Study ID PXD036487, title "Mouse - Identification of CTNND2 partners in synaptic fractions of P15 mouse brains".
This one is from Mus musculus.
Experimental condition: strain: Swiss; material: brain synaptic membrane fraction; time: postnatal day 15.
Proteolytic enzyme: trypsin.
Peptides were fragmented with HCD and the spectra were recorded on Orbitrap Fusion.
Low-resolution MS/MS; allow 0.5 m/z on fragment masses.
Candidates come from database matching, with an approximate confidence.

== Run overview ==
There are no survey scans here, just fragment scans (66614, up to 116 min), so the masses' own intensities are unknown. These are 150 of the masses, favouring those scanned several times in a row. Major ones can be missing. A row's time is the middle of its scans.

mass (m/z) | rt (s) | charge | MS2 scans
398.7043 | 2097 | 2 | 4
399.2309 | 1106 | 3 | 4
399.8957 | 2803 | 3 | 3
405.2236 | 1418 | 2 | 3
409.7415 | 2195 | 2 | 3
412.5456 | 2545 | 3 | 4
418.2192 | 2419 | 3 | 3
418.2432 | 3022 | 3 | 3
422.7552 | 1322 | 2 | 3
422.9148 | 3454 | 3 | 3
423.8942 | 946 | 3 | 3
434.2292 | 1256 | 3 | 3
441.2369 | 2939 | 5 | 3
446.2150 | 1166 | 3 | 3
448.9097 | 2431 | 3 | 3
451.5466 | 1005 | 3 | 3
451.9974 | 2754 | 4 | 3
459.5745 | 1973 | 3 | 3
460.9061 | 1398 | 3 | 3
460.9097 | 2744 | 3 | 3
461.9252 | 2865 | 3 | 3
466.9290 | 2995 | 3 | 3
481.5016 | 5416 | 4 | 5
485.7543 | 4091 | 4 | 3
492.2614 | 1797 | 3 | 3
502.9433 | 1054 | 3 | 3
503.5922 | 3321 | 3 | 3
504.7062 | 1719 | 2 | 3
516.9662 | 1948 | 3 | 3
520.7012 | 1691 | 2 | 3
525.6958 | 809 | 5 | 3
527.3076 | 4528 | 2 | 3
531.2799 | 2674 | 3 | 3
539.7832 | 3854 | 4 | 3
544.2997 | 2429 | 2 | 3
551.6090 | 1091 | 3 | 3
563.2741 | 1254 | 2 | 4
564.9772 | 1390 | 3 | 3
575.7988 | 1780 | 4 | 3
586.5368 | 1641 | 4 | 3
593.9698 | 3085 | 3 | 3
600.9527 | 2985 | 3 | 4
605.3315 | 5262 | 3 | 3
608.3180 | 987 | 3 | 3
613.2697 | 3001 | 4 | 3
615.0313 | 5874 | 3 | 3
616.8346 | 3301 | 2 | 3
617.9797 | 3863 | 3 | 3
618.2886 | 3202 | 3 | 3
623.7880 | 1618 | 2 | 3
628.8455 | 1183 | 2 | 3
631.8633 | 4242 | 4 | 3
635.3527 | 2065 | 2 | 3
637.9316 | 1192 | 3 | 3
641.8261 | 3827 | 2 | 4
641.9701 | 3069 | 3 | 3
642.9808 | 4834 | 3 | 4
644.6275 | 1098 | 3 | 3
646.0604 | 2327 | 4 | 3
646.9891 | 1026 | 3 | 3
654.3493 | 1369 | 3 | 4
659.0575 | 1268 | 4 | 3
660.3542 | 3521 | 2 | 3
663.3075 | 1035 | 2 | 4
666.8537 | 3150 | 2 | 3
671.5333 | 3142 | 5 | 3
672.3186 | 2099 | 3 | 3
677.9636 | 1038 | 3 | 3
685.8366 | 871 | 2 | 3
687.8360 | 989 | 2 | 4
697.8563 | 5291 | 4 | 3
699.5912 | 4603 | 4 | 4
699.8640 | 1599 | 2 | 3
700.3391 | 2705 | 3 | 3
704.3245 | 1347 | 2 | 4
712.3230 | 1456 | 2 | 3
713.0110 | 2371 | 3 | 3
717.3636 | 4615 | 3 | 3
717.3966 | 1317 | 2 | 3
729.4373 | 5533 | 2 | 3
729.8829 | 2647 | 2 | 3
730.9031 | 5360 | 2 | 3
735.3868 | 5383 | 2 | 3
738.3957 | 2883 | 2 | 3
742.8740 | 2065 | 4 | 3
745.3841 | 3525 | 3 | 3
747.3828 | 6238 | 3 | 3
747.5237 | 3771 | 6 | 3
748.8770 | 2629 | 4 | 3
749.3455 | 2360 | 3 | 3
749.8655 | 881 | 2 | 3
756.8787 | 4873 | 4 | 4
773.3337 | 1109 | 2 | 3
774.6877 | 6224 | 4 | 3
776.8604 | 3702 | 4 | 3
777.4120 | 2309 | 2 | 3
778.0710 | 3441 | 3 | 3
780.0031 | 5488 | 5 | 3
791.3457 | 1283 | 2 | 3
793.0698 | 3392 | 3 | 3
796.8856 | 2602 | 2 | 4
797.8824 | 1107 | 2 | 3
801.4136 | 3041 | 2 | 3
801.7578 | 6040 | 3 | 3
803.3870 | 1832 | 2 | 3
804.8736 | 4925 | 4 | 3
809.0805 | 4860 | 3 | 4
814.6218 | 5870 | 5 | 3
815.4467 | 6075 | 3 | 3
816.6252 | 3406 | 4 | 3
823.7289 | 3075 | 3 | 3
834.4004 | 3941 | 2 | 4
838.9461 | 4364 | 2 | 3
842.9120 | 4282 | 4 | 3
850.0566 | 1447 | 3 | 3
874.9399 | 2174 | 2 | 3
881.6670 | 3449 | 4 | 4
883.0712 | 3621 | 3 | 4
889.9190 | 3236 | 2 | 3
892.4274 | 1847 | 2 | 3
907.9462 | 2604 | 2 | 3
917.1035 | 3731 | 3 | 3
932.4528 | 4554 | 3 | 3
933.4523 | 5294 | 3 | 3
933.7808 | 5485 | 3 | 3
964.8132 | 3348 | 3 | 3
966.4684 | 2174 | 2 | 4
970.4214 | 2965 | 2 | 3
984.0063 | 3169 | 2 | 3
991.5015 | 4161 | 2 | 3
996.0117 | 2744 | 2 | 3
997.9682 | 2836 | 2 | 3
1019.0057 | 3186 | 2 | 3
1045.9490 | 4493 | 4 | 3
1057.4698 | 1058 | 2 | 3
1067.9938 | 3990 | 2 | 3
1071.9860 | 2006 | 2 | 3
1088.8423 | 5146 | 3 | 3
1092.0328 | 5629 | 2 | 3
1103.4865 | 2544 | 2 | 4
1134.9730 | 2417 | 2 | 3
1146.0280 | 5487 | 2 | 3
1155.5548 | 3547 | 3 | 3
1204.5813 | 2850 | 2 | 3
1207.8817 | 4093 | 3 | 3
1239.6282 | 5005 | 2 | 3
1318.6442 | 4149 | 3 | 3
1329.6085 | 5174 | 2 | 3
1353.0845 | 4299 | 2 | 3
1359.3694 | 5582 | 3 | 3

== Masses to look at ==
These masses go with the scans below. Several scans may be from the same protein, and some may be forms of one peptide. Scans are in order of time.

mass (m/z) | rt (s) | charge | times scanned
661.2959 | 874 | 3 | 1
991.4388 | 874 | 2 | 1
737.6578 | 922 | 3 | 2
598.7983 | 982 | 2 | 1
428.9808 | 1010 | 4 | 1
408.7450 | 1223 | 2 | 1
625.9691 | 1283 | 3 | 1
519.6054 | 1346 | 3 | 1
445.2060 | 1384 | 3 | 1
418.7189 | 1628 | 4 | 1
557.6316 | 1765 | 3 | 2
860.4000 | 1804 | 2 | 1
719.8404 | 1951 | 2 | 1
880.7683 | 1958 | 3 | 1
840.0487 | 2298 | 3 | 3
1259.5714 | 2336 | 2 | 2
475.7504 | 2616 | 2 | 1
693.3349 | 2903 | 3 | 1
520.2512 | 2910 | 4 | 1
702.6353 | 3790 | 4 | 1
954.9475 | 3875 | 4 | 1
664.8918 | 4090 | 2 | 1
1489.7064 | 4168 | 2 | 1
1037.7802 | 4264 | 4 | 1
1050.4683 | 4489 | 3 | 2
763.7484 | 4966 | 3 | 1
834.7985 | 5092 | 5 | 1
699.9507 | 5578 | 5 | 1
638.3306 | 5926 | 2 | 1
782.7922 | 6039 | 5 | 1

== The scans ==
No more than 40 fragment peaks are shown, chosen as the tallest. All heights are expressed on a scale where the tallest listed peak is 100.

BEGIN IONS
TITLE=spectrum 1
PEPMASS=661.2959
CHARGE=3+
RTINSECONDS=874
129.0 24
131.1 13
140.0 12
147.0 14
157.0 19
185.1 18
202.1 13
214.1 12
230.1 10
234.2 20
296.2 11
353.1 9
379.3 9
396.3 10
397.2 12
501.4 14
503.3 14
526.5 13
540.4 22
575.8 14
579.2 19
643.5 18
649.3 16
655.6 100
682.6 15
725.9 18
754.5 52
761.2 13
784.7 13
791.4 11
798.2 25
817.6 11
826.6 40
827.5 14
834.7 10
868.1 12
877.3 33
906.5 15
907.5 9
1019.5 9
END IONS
Peak labels: 147.0 -> y1+, 234.2 -> y2+, 397.2 -> y3+, 791.4 -> y6+, 396.3 -> y6++, 906.5 -> y7+, 1019.5 -> y8+, 682.6 -> y11++, 725.9 -> y12++, 754.5 -> y13++, 798.2 -> y14++, 826.6 -> y15++, 877.3 -> y16++, 230.1 -> b2+, 129.0 -> y1-H2O+, 379.3 -> y3-H2O+, 868.1 -> y16-H2O++, 202.1 -> a2+, 655.6 -> precursor-H2O+++, 907.5 -> y7+ M+1
Sequence: QTTGSGSSQELDHEQYSK
How sure: 99%
From: Regulating synaptic membrane exocytosis protein 1 (Rims1, Q99NE5)

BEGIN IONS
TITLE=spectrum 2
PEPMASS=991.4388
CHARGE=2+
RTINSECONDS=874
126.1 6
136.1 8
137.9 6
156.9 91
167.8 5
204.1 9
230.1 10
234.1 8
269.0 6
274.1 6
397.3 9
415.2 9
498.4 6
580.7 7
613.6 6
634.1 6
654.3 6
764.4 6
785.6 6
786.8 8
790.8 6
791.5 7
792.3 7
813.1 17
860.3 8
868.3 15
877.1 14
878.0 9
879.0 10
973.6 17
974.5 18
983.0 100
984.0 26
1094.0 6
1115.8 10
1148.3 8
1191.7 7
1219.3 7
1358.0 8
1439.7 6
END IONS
The same neutral mass as scan 1, at another charge and at about the same time. Shared peaks include scan 1's b2+, y2+, y3+, y6+ and y16++.
Peak labels: 234.1 -> y2+, 397.3 -> y3+, 654.3 -> y5+, 791.5 -> y6+, 1148.3 -> y9+, 877.1 -> y16++, 230.1 -> b2+, 1191.7 -> b12+, 1439.7 -> b14-H2O+, 136.1 -> immonium Y
Sequence: QTTGSGSSQELDHEQYSK
How sure: 90%
From: Regulating synaptic membrane exocytosis protein 1 (Rims1, Q99NE5)

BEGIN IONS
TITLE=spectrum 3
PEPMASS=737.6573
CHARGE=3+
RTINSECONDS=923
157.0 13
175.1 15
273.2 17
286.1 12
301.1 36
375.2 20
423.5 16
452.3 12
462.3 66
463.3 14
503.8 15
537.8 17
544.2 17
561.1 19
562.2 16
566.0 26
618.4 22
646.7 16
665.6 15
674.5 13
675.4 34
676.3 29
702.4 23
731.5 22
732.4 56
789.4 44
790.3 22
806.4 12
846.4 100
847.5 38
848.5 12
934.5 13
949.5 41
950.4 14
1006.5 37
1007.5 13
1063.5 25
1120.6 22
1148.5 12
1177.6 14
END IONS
Peak labels: 175.1 -> y1+, 375.2 -> y3+, 462.3 -> y4+, 618.4 -> y6+, 675.4 -> y7+, 732.4 -> y8+, 789.4 -> y9+, 846.4 -> y10+, 949.5 -> y11+, 1006.5 -> y12+, 503.8 -> y12++, 1063.5 -> y13+, 1120.6 -> y14+, 561.1 -> y14++, 1177.6 -> y15+, 646.7 -> y17++, 301.1 -> b2+, 806.4 -> b7+, 1148.5 -> b13+, 157.0 -> y1-H2O+, 544.2 -> b5-H2O+, 273.2 -> a2+, 674.5 -> b16-H2O++ or y18++, 463.3 -> y4+ M+1, 790.3 -> y9+ M+1, 847.5 -> y10+ M+1, 950.4 -> y11+ M+1, 1007.5 -> y12+ M+1
Sequence: HYSSSR(+0.98)SGGGGGGGGCGGGGGVSSLR
How sure: 90%
From: Keratin, type I cytoskeletal 10 (KRT10, P13645, Homo sapiens) (or a close relative), a common contaminant

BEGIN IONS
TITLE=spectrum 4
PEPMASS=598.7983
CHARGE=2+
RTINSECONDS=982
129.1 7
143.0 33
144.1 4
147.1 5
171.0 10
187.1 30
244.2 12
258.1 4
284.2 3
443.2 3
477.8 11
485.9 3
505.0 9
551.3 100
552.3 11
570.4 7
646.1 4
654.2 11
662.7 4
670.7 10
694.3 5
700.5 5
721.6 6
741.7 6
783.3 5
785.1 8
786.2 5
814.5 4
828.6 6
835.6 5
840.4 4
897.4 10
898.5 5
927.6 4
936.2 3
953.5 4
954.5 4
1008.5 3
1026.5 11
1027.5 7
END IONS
Peak labels: 147.1 -> y1+, 244.2 -> y2+, 551.3 -> y5+, 897.4 -> y9+, 1026.5 -> y10+, 570.4 -> y11++, 171.0 -> b2+, 953.5 -> b10+, 129.1 -> y1-H2O+, 1008.5 -> y10-H2O+, 505.0 -> y10-H2O++, 143.0 -> a2+, 552.3 -> y5+ M+1, 898.5 -> y9+ M+1, 1027.5 -> y10+ M+1
Sequence: GIEGN(+0.98)SSGHLPK
How sure: 50%
From: Zinc finger C2HC domain-containing protein 1A (Zc2hc1a, Q8BJH1), if the peptide is right

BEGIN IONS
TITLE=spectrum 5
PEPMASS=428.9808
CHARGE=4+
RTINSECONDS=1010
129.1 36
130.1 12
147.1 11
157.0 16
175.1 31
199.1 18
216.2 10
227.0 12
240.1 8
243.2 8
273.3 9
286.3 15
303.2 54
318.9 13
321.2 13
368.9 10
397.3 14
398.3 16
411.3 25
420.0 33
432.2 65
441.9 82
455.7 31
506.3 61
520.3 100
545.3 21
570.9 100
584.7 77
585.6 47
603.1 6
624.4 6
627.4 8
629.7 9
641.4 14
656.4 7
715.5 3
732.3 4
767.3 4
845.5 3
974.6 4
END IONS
Peak labels: 175.1 -> y1+, 303.2 -> y2+, 432.2 -> y3+, 545.3 -> y4+, 273.3 -> y4++, 243.2 -> b4++, 321.2 -> b5++, 420.0 -> b7++, 455.7 -> b8++, 520.3 -> b9++, 584.7 -> b10++, 157.0 -> y1-H2O+, 656.4 -> y5-H2O+, 624.4 -> b5-NH3+, 411.3 -> b7-H2O++, 129.1 -> a1+, 641.4 -> b5+ or b11++
Sequence: RLSQRPTAEELEQR
How sure: 99%
From: Phosphatase and actin regulator 1 (Phactr1, Q2M3X8) (or a close relative)

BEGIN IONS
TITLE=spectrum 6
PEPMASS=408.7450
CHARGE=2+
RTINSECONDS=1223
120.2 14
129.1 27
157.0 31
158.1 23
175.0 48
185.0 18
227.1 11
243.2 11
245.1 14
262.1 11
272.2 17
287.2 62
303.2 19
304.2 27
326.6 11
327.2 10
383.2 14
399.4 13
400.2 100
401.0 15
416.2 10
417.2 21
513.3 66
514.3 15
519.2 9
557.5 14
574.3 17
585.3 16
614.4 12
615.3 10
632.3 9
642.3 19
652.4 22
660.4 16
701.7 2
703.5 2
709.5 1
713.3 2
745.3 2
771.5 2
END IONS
Peak labels: 175.0 -> y1+, 303.2 -> y3+, 400.2 -> y4+, 513.3 -> y5+, 304.2 -> b2+, 417.2 -> b3+, 585.3 -> b5+, 642.3 -> b6+, 157.0 -> y1-H2O+, 383.2 -> y4-NH3+, 652.4 -> y6-NH3+, 287.2 -> b2-NH3+, 614.4 -> a6+
Sequence: FRLPAGR
How sure: 99%
From: Tyrosine-protein phosphatase non-receptor type 4 (Ptpn4, Q9WU22)

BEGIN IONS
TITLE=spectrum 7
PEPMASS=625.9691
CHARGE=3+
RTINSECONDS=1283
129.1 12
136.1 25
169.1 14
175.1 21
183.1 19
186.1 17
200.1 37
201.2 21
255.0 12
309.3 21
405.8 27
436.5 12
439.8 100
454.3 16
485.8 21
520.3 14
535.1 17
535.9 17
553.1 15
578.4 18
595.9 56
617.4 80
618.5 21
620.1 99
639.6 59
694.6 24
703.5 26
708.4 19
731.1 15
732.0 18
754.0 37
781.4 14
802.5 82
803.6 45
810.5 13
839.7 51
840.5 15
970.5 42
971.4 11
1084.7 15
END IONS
Peak labels: 175.1 -> y1+, 810.5 -> y7+, 405.8 -> y7++, 595.9 -> y11++, 639.6 -> y12++, 703.5 -> y13++, 754.0 -> y14++, 802.5 -> y15++, 186.1 -> b2+, 169.1 -> b2-NH3+, 255.0 -> b3-H2O+, 620.1 -> precursor-H2O+++
Sequence: QGSPTQSPPADTSFGSRR
How sure: 90%
From: Regulating synaptic membrane exocytosis protein 1 (Rims1, Q99NE5)

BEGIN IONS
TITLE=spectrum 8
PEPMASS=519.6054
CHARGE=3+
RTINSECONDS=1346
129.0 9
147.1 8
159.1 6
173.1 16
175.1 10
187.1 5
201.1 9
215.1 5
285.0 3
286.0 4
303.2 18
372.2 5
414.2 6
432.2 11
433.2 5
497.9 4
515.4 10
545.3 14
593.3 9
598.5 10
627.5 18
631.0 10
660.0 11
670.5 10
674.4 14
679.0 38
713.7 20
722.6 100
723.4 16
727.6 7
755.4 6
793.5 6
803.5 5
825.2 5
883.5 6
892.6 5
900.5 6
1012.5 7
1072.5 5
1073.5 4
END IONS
Against scan 5, this peptide measures about 156.10 Da lighter. The peaks in common include scan 5's y1+, y2+, y3+ and y4+.
Peak labels: 175.1 -> y1+, 303.2 -> y2+, 432.2 -> y3+, 545.3 -> y4+, 674.4 -> y5+, 803.5 -> y6+, 1072.5 -> y9+, 679.0 -> y11++, 722.6 -> y12++, 201.1 -> b2+, 883.5 -> b8+, 1012.5 -> b9+, 414.2 -> y3-H2O+, 497.9 -> b9-H2O++, 173.1 -> a2+, 1073.5 -> y9+ M+1
Sequence: LSQRPTAEELEQR
How sure: 99%
From: Phosphatase and actin regulator 1 (Phactr1, Q2M3X8) (or a close relative)

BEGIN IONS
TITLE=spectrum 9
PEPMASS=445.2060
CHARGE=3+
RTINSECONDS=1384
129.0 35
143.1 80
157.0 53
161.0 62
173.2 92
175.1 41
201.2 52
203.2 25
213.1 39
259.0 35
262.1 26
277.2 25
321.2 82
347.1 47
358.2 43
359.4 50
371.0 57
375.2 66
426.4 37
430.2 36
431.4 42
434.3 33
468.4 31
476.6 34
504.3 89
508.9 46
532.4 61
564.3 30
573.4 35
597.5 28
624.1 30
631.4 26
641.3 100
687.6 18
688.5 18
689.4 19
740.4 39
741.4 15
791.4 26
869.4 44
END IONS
Peak labels: 175.1 -> y1+, 262.1 -> y2+, 375.2 -> y3+, 504.3 -> y4+, 641.3 -> y5+, 321.2 -> y5++, 740.4 -> y6+, 371.0 -> y6++, 869.4 -> y7+, 508.9 -> y8++, 573.4 -> y9++, 624.1 -> y10++, 347.1 -> b6++, 157.0 -> y1-H2O+, 161.0 -> a2+, 741.4 -> y6+ M+1
Sequence: STEM(+15.99)EVHELSR
How sure: 99%
From: Phosphatase and actin regulator 1 (Phactr1, Q2M3X8)

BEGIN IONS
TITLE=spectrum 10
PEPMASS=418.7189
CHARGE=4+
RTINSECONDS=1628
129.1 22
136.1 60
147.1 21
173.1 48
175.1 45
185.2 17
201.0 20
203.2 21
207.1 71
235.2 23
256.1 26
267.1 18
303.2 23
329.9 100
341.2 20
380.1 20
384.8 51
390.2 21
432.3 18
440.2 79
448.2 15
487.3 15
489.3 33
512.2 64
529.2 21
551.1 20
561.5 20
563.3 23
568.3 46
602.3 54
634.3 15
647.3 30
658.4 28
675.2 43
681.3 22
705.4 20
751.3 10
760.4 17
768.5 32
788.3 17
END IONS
Peak labels: 175.1 -> y1+, 303.2 -> y2+, 440.2 -> y3+, 568.3 -> y4+, 681.3 -> y5+, 341.2 -> y5++, 768.5 -> y6+, 384.8 -> y6++, 529.2 -> b4+, 751.3 -> y6-NH3+, 563.3 -> y9-H2O++, 512.2 -> b4-NH3+, 675.2 -> b5-NH3+, 788.3 -> b6-NH3+, 487.3 -> b8-H2O++, 136.1 -> immonium Y
Sequence: QERDYLVSLQHQR
How sure: 99%
From: Traf2 and NCK-interacting protein kinase (Tnik, P83510)

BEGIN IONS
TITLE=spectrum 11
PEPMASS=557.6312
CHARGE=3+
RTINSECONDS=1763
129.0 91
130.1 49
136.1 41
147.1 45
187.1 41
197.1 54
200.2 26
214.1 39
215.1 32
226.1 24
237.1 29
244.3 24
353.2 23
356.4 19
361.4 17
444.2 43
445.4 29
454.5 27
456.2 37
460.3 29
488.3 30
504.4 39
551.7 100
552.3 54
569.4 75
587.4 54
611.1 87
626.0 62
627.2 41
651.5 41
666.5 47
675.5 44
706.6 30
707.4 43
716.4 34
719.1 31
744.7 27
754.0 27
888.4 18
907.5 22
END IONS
Peak labels: none
Sequence: no reliable match

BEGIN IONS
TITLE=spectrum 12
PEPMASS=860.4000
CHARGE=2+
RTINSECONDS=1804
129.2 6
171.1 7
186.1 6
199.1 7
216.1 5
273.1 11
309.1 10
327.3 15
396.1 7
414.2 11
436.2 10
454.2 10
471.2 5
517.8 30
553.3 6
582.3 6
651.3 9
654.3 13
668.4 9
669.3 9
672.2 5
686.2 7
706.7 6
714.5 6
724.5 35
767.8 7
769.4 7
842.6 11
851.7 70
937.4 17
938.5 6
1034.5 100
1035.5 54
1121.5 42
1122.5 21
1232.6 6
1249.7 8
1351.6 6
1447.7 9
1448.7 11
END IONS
Compared with scan 7, this peptide measures about 156.10 Da lighter. The peaks in common include that scan's b2+. Moved by the same mass, divided by the ion's charge: that scan's y7+ to 654.3 (y6+ here), y11++ to 517.8 (y10++ here), y15++ to 724.5 (y14++ here).
Peak labels: 553.3 -> y5+, 654.3 -> y6+, 769.4 -> y7+, 937.4 -> y9+, 1034.5 -> y10+, 517.8 -> y10++, 1121.5 -> y11+, 1249.7 -> y12+, 1447.7 -> y14+, 724.5 -> y14++, 767.8 -> y15++, 186.1 -> b2+, 273.1 -> b3+, 471.2 -> b5+, 686.2 -> b7+, 1232.6 -> y12-NH3+, 454.2 -> b5-NH3+, 582.3 -> b6-NH3+, 668.4 -> b7-H2O+, 669.3 -> b7-NH3+, 851.7 -> precursor-H2O++, 938.5 -> y9+ M+1, 1035.5 -> y10+ M+1, 1122.5 -> y11+ M+1
Sequence: QGSPTQSPPADTSFGSR
How sure: 99%
From: Regulating synaptic membrane exocytosis protein 1 (Rims1, Q99NE5)

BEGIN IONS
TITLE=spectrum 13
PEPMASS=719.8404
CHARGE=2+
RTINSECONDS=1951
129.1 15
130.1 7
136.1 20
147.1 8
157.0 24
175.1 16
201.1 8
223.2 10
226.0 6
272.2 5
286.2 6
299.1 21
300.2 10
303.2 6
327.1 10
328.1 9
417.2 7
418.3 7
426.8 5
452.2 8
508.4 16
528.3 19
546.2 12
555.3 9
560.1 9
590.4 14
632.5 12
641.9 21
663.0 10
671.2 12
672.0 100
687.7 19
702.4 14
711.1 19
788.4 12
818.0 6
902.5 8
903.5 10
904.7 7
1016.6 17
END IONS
Peak labels: none
Sequence: unknown

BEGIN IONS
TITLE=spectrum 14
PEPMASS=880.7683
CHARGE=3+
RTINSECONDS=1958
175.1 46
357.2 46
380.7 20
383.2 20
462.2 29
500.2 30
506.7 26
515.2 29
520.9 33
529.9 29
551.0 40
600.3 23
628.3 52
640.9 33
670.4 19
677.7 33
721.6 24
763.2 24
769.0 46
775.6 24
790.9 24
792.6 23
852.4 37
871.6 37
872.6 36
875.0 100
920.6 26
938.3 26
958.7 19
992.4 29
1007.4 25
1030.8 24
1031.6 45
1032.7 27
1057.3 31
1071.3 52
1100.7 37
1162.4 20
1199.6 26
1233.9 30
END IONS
Peak labels: 175.1 -> y1+, 500.2 -> y4+, 628.3 -> y6+, 383.2 -> y7++, 852.4 -> y8+, 462.2 -> y9++, 677.7 -> y13++, 721.6 -> y14++, 992.4 -> y20++, 515.2 -> b10++, 1100.7 -> b11+, 551.0 -> b11++, 1199.6 -> b12+, 600.3 -> b12++, 938.3 -> b19++, 1071.3 -> b22++, 1233.9 -> b25++, 1007.4 -> b20++ or y10-NH3+, 875.0 -> precursor-H2O+++
Sequence: SRSQTPLSTAAVSSQDTASHGAPLDR
How sure: 90%
From: Regulating synaptic membrane exocytosis protein 1 (Rims1, Q99NE5)

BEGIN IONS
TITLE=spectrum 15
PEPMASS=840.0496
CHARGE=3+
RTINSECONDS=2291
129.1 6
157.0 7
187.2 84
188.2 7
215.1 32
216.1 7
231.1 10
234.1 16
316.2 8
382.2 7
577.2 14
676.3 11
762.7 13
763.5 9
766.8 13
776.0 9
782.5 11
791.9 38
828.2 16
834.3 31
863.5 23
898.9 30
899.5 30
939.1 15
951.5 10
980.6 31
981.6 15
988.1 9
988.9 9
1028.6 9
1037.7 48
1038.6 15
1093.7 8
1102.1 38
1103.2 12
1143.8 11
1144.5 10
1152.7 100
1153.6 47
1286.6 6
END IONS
Peak labels: 234.1 -> y2+, 577.2 -> y6+, 676.3 -> y7+, 763.5 -> y8+, 382.2 -> y8++, 951.5 -> y10+, 1286.6 -> y13+, 828.2 -> y16++, 863.5 -> y17++, 898.9 -> y18++, 980.6 -> y19++, 1037.7 -> y20++, 1102.1 -> y21++, 1152.7 -> y22++, 215.1 -> b2+, 316.2 -> b3+, 129.1 -> y1-H2O+, 187.2 -> a2+, 1028.6 -> y20-H2O++ or b19++, 834.3 -> precursor-H2O+++
Sequence: TLTENYAARPDGDYTSSVN(+0.98)GGNSK
How sure: 55%
Also possible: TLTENYAARPDGDYTSSVNGGN(+0.98)SK (prob. 45%)
The peaks do not settle the modification site.
From: Zinc finger C2HC domain-containing protein 1A (Zc2hc1a, Q8BJH1)

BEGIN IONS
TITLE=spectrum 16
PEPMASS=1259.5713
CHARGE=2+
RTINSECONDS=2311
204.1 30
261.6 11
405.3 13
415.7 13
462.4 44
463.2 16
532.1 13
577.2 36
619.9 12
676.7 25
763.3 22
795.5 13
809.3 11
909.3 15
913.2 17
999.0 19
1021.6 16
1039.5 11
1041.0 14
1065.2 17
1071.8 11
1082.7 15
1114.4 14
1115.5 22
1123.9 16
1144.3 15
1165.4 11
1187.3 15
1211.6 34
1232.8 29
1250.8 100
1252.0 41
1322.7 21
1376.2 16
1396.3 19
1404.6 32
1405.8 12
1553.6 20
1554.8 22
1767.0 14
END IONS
Peak labels: 405.3 -> y4+, 462.4 -> y5+, 577.2 -> y6+, 763.3 -> y8+, 1114.4 -> y11+, 1232.8 -> b11+, 1404.6 -> b13+, 1211.6 -> y12-H2O+, 1250.8 -> precursor-H2O++, 463.2 -> y5+ M+1
Sequence: TLTENYAARPDGDYTSSVN(+0.98)GGNSK
How sure: 85%
From: Zinc finger C2HC domain-containing protein 1A (Zc2hc1a, Q8BJH1)

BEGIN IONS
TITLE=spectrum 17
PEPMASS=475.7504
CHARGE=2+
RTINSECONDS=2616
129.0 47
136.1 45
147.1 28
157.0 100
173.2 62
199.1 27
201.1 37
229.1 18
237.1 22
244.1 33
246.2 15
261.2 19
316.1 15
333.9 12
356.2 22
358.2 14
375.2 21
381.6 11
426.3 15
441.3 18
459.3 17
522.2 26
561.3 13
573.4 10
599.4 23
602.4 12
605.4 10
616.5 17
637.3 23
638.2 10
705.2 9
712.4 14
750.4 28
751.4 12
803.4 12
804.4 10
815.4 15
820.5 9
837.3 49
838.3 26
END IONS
Peak labels: 147.1 -> y1+, 261.2 -> y2+, 375.2 -> y3+, 522.2 -> y4+, 637.3 -> y5+, 750.4 -> y6+, 837.3 -> y7+, 201.1 -> b2+, 129.0 -> y1-H2O+, 244.1 -> y2-NH3+, 358.2 -> y3-NH3+, 173.2 -> a2+, 638.2 -> y5+ M+1, 751.4 -> y6+ M+1, 838.3 -> y7+ M+1
Sequence: ISLDFNNK
How sure: 98%
From: Diacylglycerol kinase delta (Dgkd, E9PUQ8)

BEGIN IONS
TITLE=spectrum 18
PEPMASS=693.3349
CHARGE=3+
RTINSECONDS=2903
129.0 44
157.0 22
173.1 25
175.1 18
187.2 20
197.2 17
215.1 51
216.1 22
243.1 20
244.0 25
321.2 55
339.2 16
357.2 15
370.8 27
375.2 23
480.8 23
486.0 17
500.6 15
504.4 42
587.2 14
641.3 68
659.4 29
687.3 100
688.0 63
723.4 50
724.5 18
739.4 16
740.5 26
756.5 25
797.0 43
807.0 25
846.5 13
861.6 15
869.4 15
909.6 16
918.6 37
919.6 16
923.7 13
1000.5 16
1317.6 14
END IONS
Relative to scan 9, this peptide measures about 744.39 Da heavier. Recurring here: that scan's y1+, y3+, y4+, y5+, y5++, y6+, y6++ and y7+.
Peak labels: 175.1 -> y1+, 375.2 -> y3+, 504.4 -> y4+, 641.3 -> y5+, 321.2 -> y5++, 740.5 -> y6+, 370.8 -> y6++, 869.4 -> y7+, 1000.5 -> y8+, 500.6 -> y8++, 1317.6 -> y11+, 659.4 -> y11++, 723.4 -> y12++, 797.0 -> y13++, 861.6 -> y14++, 918.6 -> y15++, 243.1 -> b2+, 357.2 -> b3+, 339.2 -> b3-H2O+, 215.1 -> a2+, 687.3 -> precursor-H2O+++
Sequence: ELNEFKSTEMEVHELSR
How sure: 99%
From: Phosphatase and actin regulator 1 (Phactr1, Q2M3X8)

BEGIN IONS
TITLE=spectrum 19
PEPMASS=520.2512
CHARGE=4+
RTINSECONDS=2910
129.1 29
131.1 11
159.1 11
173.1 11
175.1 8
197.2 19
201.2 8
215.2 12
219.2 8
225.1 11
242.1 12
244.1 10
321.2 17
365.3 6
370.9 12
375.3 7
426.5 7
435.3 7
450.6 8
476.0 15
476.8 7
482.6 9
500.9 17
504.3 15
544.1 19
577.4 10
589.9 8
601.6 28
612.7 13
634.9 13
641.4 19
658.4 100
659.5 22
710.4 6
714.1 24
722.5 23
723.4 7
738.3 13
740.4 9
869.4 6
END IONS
The same neutral mass as scan 18, at another charge and at about the same time. Recurring here: scan 18's y3+, y4+, y5+, y5++, y6+, y6++, y7+ and y8++.
Peak labels: 175.1 -> y1+, 375.3 -> y3+, 504.3 -> y4+, 641.4 -> y5+, 321.2 -> y5++, 740.4 -> y6+, 370.9 -> y6++, 869.4 -> y7+, 435.3 -> y7++, 500.9 -> y8++, 612.7 -> y15+++, 722.5 -> y6-H2O+, 225.1 -> b2-H2O+, 710.4 -> b12-H2O++, 215.2 -> a2+
Sequence: ELNEFKSTEMEVHELSR
How sure: 99%
From: Phosphatase and actin regulator 1 (Phactr1, Q2M3X8)

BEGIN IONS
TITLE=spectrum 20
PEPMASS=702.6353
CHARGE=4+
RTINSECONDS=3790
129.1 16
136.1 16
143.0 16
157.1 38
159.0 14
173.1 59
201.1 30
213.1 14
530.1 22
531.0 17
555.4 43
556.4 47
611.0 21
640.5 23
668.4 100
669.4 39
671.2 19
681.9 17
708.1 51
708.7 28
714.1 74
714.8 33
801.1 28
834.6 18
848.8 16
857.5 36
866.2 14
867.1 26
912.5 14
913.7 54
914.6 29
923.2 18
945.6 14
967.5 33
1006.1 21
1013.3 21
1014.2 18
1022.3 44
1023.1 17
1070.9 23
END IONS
Peak labels: 801.1 -> y14++, 923.2 -> y16++, 1022.3 -> y18++, 681.9 -> y18+++, 1070.9 -> y19++, 714.1 -> y19+++, 555.4 -> b5+, 668.4 -> b6+, 157.1 -> y1-H2O+, 945.6 -> b9-H2O+, 129.1 -> a1+, 834.6 -> a8+, 669.4 -> b6+ M+1
Sequence: RATLLLPPTLMAASSEDDIDRRPIR
How sure: 90%
From: Phosphatase and actin regulator 1 (Phactr1, Q2M3X8)

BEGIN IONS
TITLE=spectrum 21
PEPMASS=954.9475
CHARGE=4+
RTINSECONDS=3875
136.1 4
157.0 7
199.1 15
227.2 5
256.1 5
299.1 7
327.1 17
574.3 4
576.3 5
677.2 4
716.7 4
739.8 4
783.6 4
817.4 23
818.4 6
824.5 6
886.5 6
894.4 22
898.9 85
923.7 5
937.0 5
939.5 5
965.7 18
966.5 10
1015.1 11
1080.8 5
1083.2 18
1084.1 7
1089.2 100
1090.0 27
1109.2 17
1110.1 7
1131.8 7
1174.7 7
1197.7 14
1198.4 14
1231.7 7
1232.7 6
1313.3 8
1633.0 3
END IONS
Peak labels: 576.3 -> y6+, 824.5 -> y8+, 939.5 -> y9+, 574.3 -> y11++, 886.5 -> y17++, 937.0 -> y18++, 965.7 -> y19++, 1015.1 -> y20++, 677.2 -> y20+++, 1080.8 -> y21++, 1109.2 -> y22++, 739.8 -> y22+++, 783.6 -> y23+++, 1231.7 -> y24++, 1313.3 -> y25++, 1633.0 -> y31++, 1089.2 -> y31+++, 1131.8 -> y33+++, 1197.7 -> y35+++, 227.2 -> b2+, 157.0 -> y1-H2O+, 199.1 -> a2+, 1083.2 -> b21-H2O++ or y31-H2O+++, 136.1 -> immonium Y
Sequence: LIPTGAPGNNEQYNMGMVGTHGLETSHADTFGGSISR
How sure: 90%
From: Traf2 and NCK-interacting protein kinase (Tnik, P83510)

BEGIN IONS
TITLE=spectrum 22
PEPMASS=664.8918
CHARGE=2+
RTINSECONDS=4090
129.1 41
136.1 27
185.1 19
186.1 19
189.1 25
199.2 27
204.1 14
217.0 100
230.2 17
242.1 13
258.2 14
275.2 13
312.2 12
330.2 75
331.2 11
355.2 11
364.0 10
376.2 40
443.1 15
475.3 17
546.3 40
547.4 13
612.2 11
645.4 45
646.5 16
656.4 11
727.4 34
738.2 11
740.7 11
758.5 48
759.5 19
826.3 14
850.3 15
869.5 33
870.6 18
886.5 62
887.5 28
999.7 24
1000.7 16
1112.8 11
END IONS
Peak labels: 275.2 -> y2+, 376.2 -> y3+, 475.3 -> y4+, 546.3 -> y5+, 645.4 -> y6+, 758.5 -> y7+, 886.5 -> y8+, 999.7 -> y9+, 1112.8 -> y10+, 217.0 -> b2+, 330.2 -> b3+, 443.1 -> b4+, 129.1 -> y1-H2O+, 258.2 -> y2-NH3+, 869.5 -> y8-NH3+, 199.2 -> b2-H2O+, 312.2 -> b3-H2O+, 189.1 -> a2+, 547.4 -> y5+ M+1, 646.5 -> y6+ M+1, 759.5 -> y7+ M+1, 870.6 -> y8-NH3+ M+1, 887.5 -> y8+ M+1, 1000.7 -> y9+ M+1
Sequence: SELIQLVAVTQK
How sure: 99%
From: Exocyst complex component 7 (Exoc7, O35250)

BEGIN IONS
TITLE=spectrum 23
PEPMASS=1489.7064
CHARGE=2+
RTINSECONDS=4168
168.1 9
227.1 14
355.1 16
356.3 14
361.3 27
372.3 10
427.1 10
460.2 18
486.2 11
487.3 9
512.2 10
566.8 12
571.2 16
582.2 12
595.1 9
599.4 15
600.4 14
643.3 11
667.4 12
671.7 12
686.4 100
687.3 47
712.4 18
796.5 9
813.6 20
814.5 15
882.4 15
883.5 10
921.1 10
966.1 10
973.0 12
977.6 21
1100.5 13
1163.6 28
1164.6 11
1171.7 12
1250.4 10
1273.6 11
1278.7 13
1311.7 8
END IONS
Peak labels: 361.3 -> y3+, 460.2 -> y4+, 686.4 -> y6+, 977.6 -> y8+, 1163.6 -> y10+, 1278.7 -> y11+, 227.1 -> b2+, 599.4 -> b5+, 712.4 -> b6+, 813.6 -> b7+, 1100.5 -> b10+, 1171.7 -> b11+, 582.2 -> b5-NH3+, 882.4 -> b8-H2O+, 796.5 -> b7-NH3+ or y7-H2O+, 687.3 -> y6+ M+1, 1164.6 -> y10+ M+1
Sequence: ILEENITSAEASGEQQDGEYQPEVTLK
How sure: 99%
From: SRSF protein kinase 2 (Srpk2, A0A0R4J124)

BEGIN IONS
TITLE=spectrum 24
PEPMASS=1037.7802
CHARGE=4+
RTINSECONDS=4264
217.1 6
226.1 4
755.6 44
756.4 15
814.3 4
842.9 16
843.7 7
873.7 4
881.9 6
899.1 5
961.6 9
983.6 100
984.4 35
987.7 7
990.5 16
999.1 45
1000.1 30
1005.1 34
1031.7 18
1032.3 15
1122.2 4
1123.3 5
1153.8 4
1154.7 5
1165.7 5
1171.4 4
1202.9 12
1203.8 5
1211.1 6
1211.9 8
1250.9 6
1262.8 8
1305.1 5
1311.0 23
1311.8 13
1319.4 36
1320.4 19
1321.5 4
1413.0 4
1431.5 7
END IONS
Peak labels: 755.6 -> y14++, 842.9 -> y23+++, 1122.2 -> y31+++, 1202.9 -> y33+++, 217.1 -> b2+, 1250.9 -> b23++, 1319.4 -> b24++, 1154.7 -> b21-H2O++, 1311.0 -> y36+++ or b24-NH3++
Sequence: SEPQVEIIVSRPIGDIPRIPESSHPPLESSSSSFESQK via the M+2 peak
How sure: 85%
From: Regulating synaptic membrane exocytosis protein 1 (Rims1, Q99NE5)

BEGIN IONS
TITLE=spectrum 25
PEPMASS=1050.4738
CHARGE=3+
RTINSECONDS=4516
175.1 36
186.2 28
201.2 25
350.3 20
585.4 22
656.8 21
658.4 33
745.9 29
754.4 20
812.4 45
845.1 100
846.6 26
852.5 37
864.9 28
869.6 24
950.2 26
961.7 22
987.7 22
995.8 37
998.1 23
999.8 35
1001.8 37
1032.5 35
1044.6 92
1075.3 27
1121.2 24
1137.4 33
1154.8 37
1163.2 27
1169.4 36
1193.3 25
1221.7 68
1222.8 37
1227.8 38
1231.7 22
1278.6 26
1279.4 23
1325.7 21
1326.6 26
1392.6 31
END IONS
Peak labels: none
Sequence: no reliable match

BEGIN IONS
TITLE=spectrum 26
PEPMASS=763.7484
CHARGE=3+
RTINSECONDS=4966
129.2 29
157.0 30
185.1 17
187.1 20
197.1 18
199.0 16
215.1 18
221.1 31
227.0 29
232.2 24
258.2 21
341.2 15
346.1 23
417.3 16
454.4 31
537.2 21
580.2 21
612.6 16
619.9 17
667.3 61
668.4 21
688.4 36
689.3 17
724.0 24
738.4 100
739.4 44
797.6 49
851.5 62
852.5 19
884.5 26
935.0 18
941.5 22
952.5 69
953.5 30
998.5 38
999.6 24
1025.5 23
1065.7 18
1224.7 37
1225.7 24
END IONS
Peak labels: 346.1 -> y3+, 417.3 -> y4+, 580.2 -> y5+, 667.3 -> y6+, 738.4 -> y7+, 851.5 -> y8+, 952.5 -> y9+, 1065.7 -> y10+, 341.2 -> b3+, 454.4 -> b4+, 688.4 -> b6+, 884.5 -> b8+, 941.5 -> b9+, 998.5 -> b10+, 1224.7 -> b12+, 258.2 -> y2-NH3+, 129.2 -> y1-H2O+ or y2-H2O++, 668.4 -> y6+ M+1, 689.3 -> b6+ M+1, 739.4 -> y7+ M+1, 852.5 -> y8+ M+1, 953.5 -> y9+ M+1, 999.6 -> b10+ M+1, 1225.7 -> b12+ M+1
Sequence: KVLICMPVGGPELTLASYAAQK
How sure: 99%
From: Phosphatase and actin regulator 1 (Phactr1, Q2M3X8)

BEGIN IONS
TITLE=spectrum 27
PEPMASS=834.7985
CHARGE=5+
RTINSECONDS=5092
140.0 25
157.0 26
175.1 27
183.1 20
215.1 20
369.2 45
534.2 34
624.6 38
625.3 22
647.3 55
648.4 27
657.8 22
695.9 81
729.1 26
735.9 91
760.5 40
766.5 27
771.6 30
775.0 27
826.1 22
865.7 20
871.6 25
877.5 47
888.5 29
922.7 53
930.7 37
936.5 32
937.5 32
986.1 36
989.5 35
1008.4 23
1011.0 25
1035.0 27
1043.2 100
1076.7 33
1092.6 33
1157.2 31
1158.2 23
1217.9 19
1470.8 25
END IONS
Peak labels: 175.1 -> y1+, 534.2 -> y4+, 647.3 -> y5+, 760.5 -> y6+, 888.5 -> y7+, 989.5 -> y8+, 1470.8 -> y13+, 735.9 -> y13++, 771.6 -> y14++, 936.5 -> b16++, 986.1 -> b17++, 1043.2 -> b18++, 695.9 -> b18+++, 1092.6 -> b19++, 1157.2 -> b20++, 877.5 -> b23+++, 648.4 -> y5+ M+1
Sequence: NHEEEM(+15.99)KDLRNVSTGDVNVEMNAAPGVDLTQLLNNMR
How sure: 85%
From: Keratin, type I cytoskeletal 10 (KRT10, P13645, Homo sapiens) (or a close relative), a common contaminant

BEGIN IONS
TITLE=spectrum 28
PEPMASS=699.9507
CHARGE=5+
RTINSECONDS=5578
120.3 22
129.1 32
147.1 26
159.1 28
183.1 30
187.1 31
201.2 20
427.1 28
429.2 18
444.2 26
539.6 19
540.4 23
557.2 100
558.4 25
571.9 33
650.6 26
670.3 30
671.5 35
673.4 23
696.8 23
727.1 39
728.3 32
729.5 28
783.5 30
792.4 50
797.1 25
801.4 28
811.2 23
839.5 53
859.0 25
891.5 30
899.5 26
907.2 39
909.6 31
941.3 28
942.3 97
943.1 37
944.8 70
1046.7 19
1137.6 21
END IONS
Peak labels: 147.1 -> y1+, 909.6 -> y24+++, 444.2 -> b5+, 557.2 -> b6+, 670.3 -> b7+, 727.1 -> b14++, 792.4 -> b15++, 129.1 -> y1-H2O+, 427.1 -> b5-NH3+, 540.4 -> b6-NH3+, 558.4 -> b6+ M+1
Sequence: KGGSNLIPLEGRDDMLDVETDAYIHCVSAFVK via the M+3 peak
How sure: 90%
From: Exocyst complex component 7 (Exoc7, O35250)

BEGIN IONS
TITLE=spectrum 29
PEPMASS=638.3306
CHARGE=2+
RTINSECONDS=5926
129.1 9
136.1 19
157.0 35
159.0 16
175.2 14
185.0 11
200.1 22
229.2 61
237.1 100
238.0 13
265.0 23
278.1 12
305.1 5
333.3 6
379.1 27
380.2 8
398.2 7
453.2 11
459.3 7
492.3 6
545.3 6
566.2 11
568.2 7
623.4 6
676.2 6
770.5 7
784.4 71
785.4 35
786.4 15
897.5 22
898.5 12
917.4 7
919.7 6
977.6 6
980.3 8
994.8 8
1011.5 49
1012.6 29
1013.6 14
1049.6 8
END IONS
Peak labels: 175.2 -> y1+, 453.2 -> y3+, 566.2 -> y4+, 784.4 -> y6+, 897.5 -> y7+, 1011.5 -> y8+, 265.0 -> b2+, 379.1 -> b3+, 492.3 -> b4+, 157.0 -> y1-H2O+, 305.1 -> y2-NH3+, 237.1 -> a2+, 136.1 -> immonium Y, 380.2 -> b3+ M+1, 785.4 -> y6+ M+1, 898.5 -> y7+ M+1, 1012.6 -> y8+ M+1
Sequence: TYNIFAIMFR
How sure: 99%
From: E3 ubiquitin-protein ligase UBR2 (Ubr2, Q6WKZ8)

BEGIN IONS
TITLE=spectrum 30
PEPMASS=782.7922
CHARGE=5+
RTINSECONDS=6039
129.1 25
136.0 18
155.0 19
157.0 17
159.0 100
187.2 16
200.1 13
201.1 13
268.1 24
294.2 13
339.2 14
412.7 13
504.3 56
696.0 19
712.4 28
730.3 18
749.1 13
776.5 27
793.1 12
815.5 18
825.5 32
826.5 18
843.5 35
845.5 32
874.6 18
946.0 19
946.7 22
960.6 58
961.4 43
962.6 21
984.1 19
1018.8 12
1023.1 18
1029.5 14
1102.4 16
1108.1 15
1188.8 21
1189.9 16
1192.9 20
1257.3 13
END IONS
Peak labels: 504.3 -> y4+, 845.5 -> y7+, 946.7 -> y8+, 1192.9 -> y20++, 1257.3 -> y21++, 960.6 -> y25+++, 730.3 -> b7+, 843.5 -> b8+, 1029.5 -> b9+, 129.1 -> y1-H2O+, 712.4 -> b7-H2O+, 825.5 -> b8-H2O+, 815.5 -> a8+, 294.2 -> y2+ or b3+, 136.0 -> immonium Y, 159.0 -> immonium W, 826.5 -> b8-H2O+ M+1
Sequence: HGVSYVSLWPGLVQTEMVKEFMAKEDTPEDPLFK via the M+2 peak
How sure: 90%
From: Dehydrogenase/reductase SDR family member 1 (Dhrs1, Q99L04)

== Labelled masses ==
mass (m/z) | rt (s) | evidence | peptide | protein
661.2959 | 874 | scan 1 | QTTGSGSSQELDHEQYSK | Rims1
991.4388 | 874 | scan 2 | QTTGSGSSQELDHEQYSK | Rims1
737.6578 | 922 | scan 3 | HYSSSR(+0.98)SGGGGGGGGCGGGGGVSSLR | KRT10 of Homo sapiens (or a close relative), a contaminant
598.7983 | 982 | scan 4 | GIEGN(+0.98)SSGHLPK (only a guess) | Zc2hc1a, if the peptide is right
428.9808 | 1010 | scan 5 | RLSQRPTAEELEQR | Phactr1 (or a close relative)
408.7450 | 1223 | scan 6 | FRLPAGR | Ptpn4
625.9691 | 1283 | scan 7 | QGSPTQSPPADTSFGSRR | Rims1
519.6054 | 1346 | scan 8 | LSQRPTAEELEQR | Phactr1 (or a close relative)
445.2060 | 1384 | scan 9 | STEM(+15.99)EVHELSR | Phactr1
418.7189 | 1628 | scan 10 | QERDYLVSLQHQR | Tnik
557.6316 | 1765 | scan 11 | unknown | -
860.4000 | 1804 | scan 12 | QGSPTQSPPADTSFGSR | Rims1
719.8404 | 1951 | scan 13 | unknown | -
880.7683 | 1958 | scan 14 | SRSQTPLSTAAVSSQDTASHGAPLDR | Rims1
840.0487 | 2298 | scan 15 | TLTENYAARPDGDYTSSVN(+0.98)GGNSK (site uncertain) | Zc2hc1a
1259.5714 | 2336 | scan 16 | TLTENYAARPDGDYTSSVN(+0.98)GGNSK | Zc2hc1a
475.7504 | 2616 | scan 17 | ISLDFNNK | Dgkd
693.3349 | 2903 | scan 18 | ELNEFKSTEMEVHELSR | Phactr1
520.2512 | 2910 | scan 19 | ELNEFKSTEMEVHELSR | Phactr1
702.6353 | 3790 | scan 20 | RATLLLPPTLMAASSEDDIDRRPIR | Phactr1
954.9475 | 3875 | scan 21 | LIPTGAPGNNEQYNMGMVGTHGLETSHADTFGGSISR | Tnik
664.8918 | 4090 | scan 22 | SELIQLVAVTQK | Exoc7
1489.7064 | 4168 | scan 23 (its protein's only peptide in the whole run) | ILEENITSAEASGEQQDGEYQPEVTLK | Srpk2 (rests on one peptide)
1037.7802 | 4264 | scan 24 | SEPQVEIIVSRPIGDIPRIPESSHPPLESSSSSFESQK via the M+2 peak | Rims1
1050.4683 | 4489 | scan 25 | unknown | -
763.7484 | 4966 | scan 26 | KVLICMPVGGPELTLASYAAQK | Phactr1
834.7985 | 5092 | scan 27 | NHEEEM(+15.99)KDLRNVSTGDVNVEMNAAPGVDLTQLLNNMR | KRT10 of Homo sapiens (or a close relative), a contaminant
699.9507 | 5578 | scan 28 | KGGSNLIPLEGRDDMLDVETDAYIHCVSAFVK via the M+3 peak | Exoc7
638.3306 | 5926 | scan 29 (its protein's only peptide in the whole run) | TYNIFAIMFR | Ubr2 (rests on one peptide)
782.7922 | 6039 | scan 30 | HGVSYVSLWPGLVQTEMVKEFMAKEDTPEDPLFK via the M+2 peak | Dhrs1

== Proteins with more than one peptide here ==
- Scans 1, 2, 7, 12, 14 and 24: 5 peptides of Regulating synaptic membrane exocytosis protein 1 (Rims1, Q99NE5). These scans cover residues 239-264, 516-553, 1021-1038 and 1075-1092 of its 1463 residues.
- Scans 3 and 27: 2 peptides of Keratin, type I cytoskeletal 10 (KRT10, P13645, Homo sapiens), a common contaminant. These scans cover residues 10-35 and 286-322 of its 584 residues.
- Scans 5, 8, 9, 18, 19, 20 and 26: 6 peptides of Phosphatase and actin regulator 1 (Phactr1, Q2M3X8). These scans cover residues 37-61, 244-265, 465-478 and 556-572 of its 580 residues. 2 of the peptides could also come from a close relative.
- Scans 10 and 21: 2 peptides of Traf2 and NCK-interacting protein kinase (Tnik, P83510). These scans cover residues 466-478 and 826-862 of its 1323 residues.
- Scans 22 and 28: 2 peptides of Exocyst complex component 7 (Exoc7, O35250). These scans cover residues 291-322 and 553-564 of its 697 residues.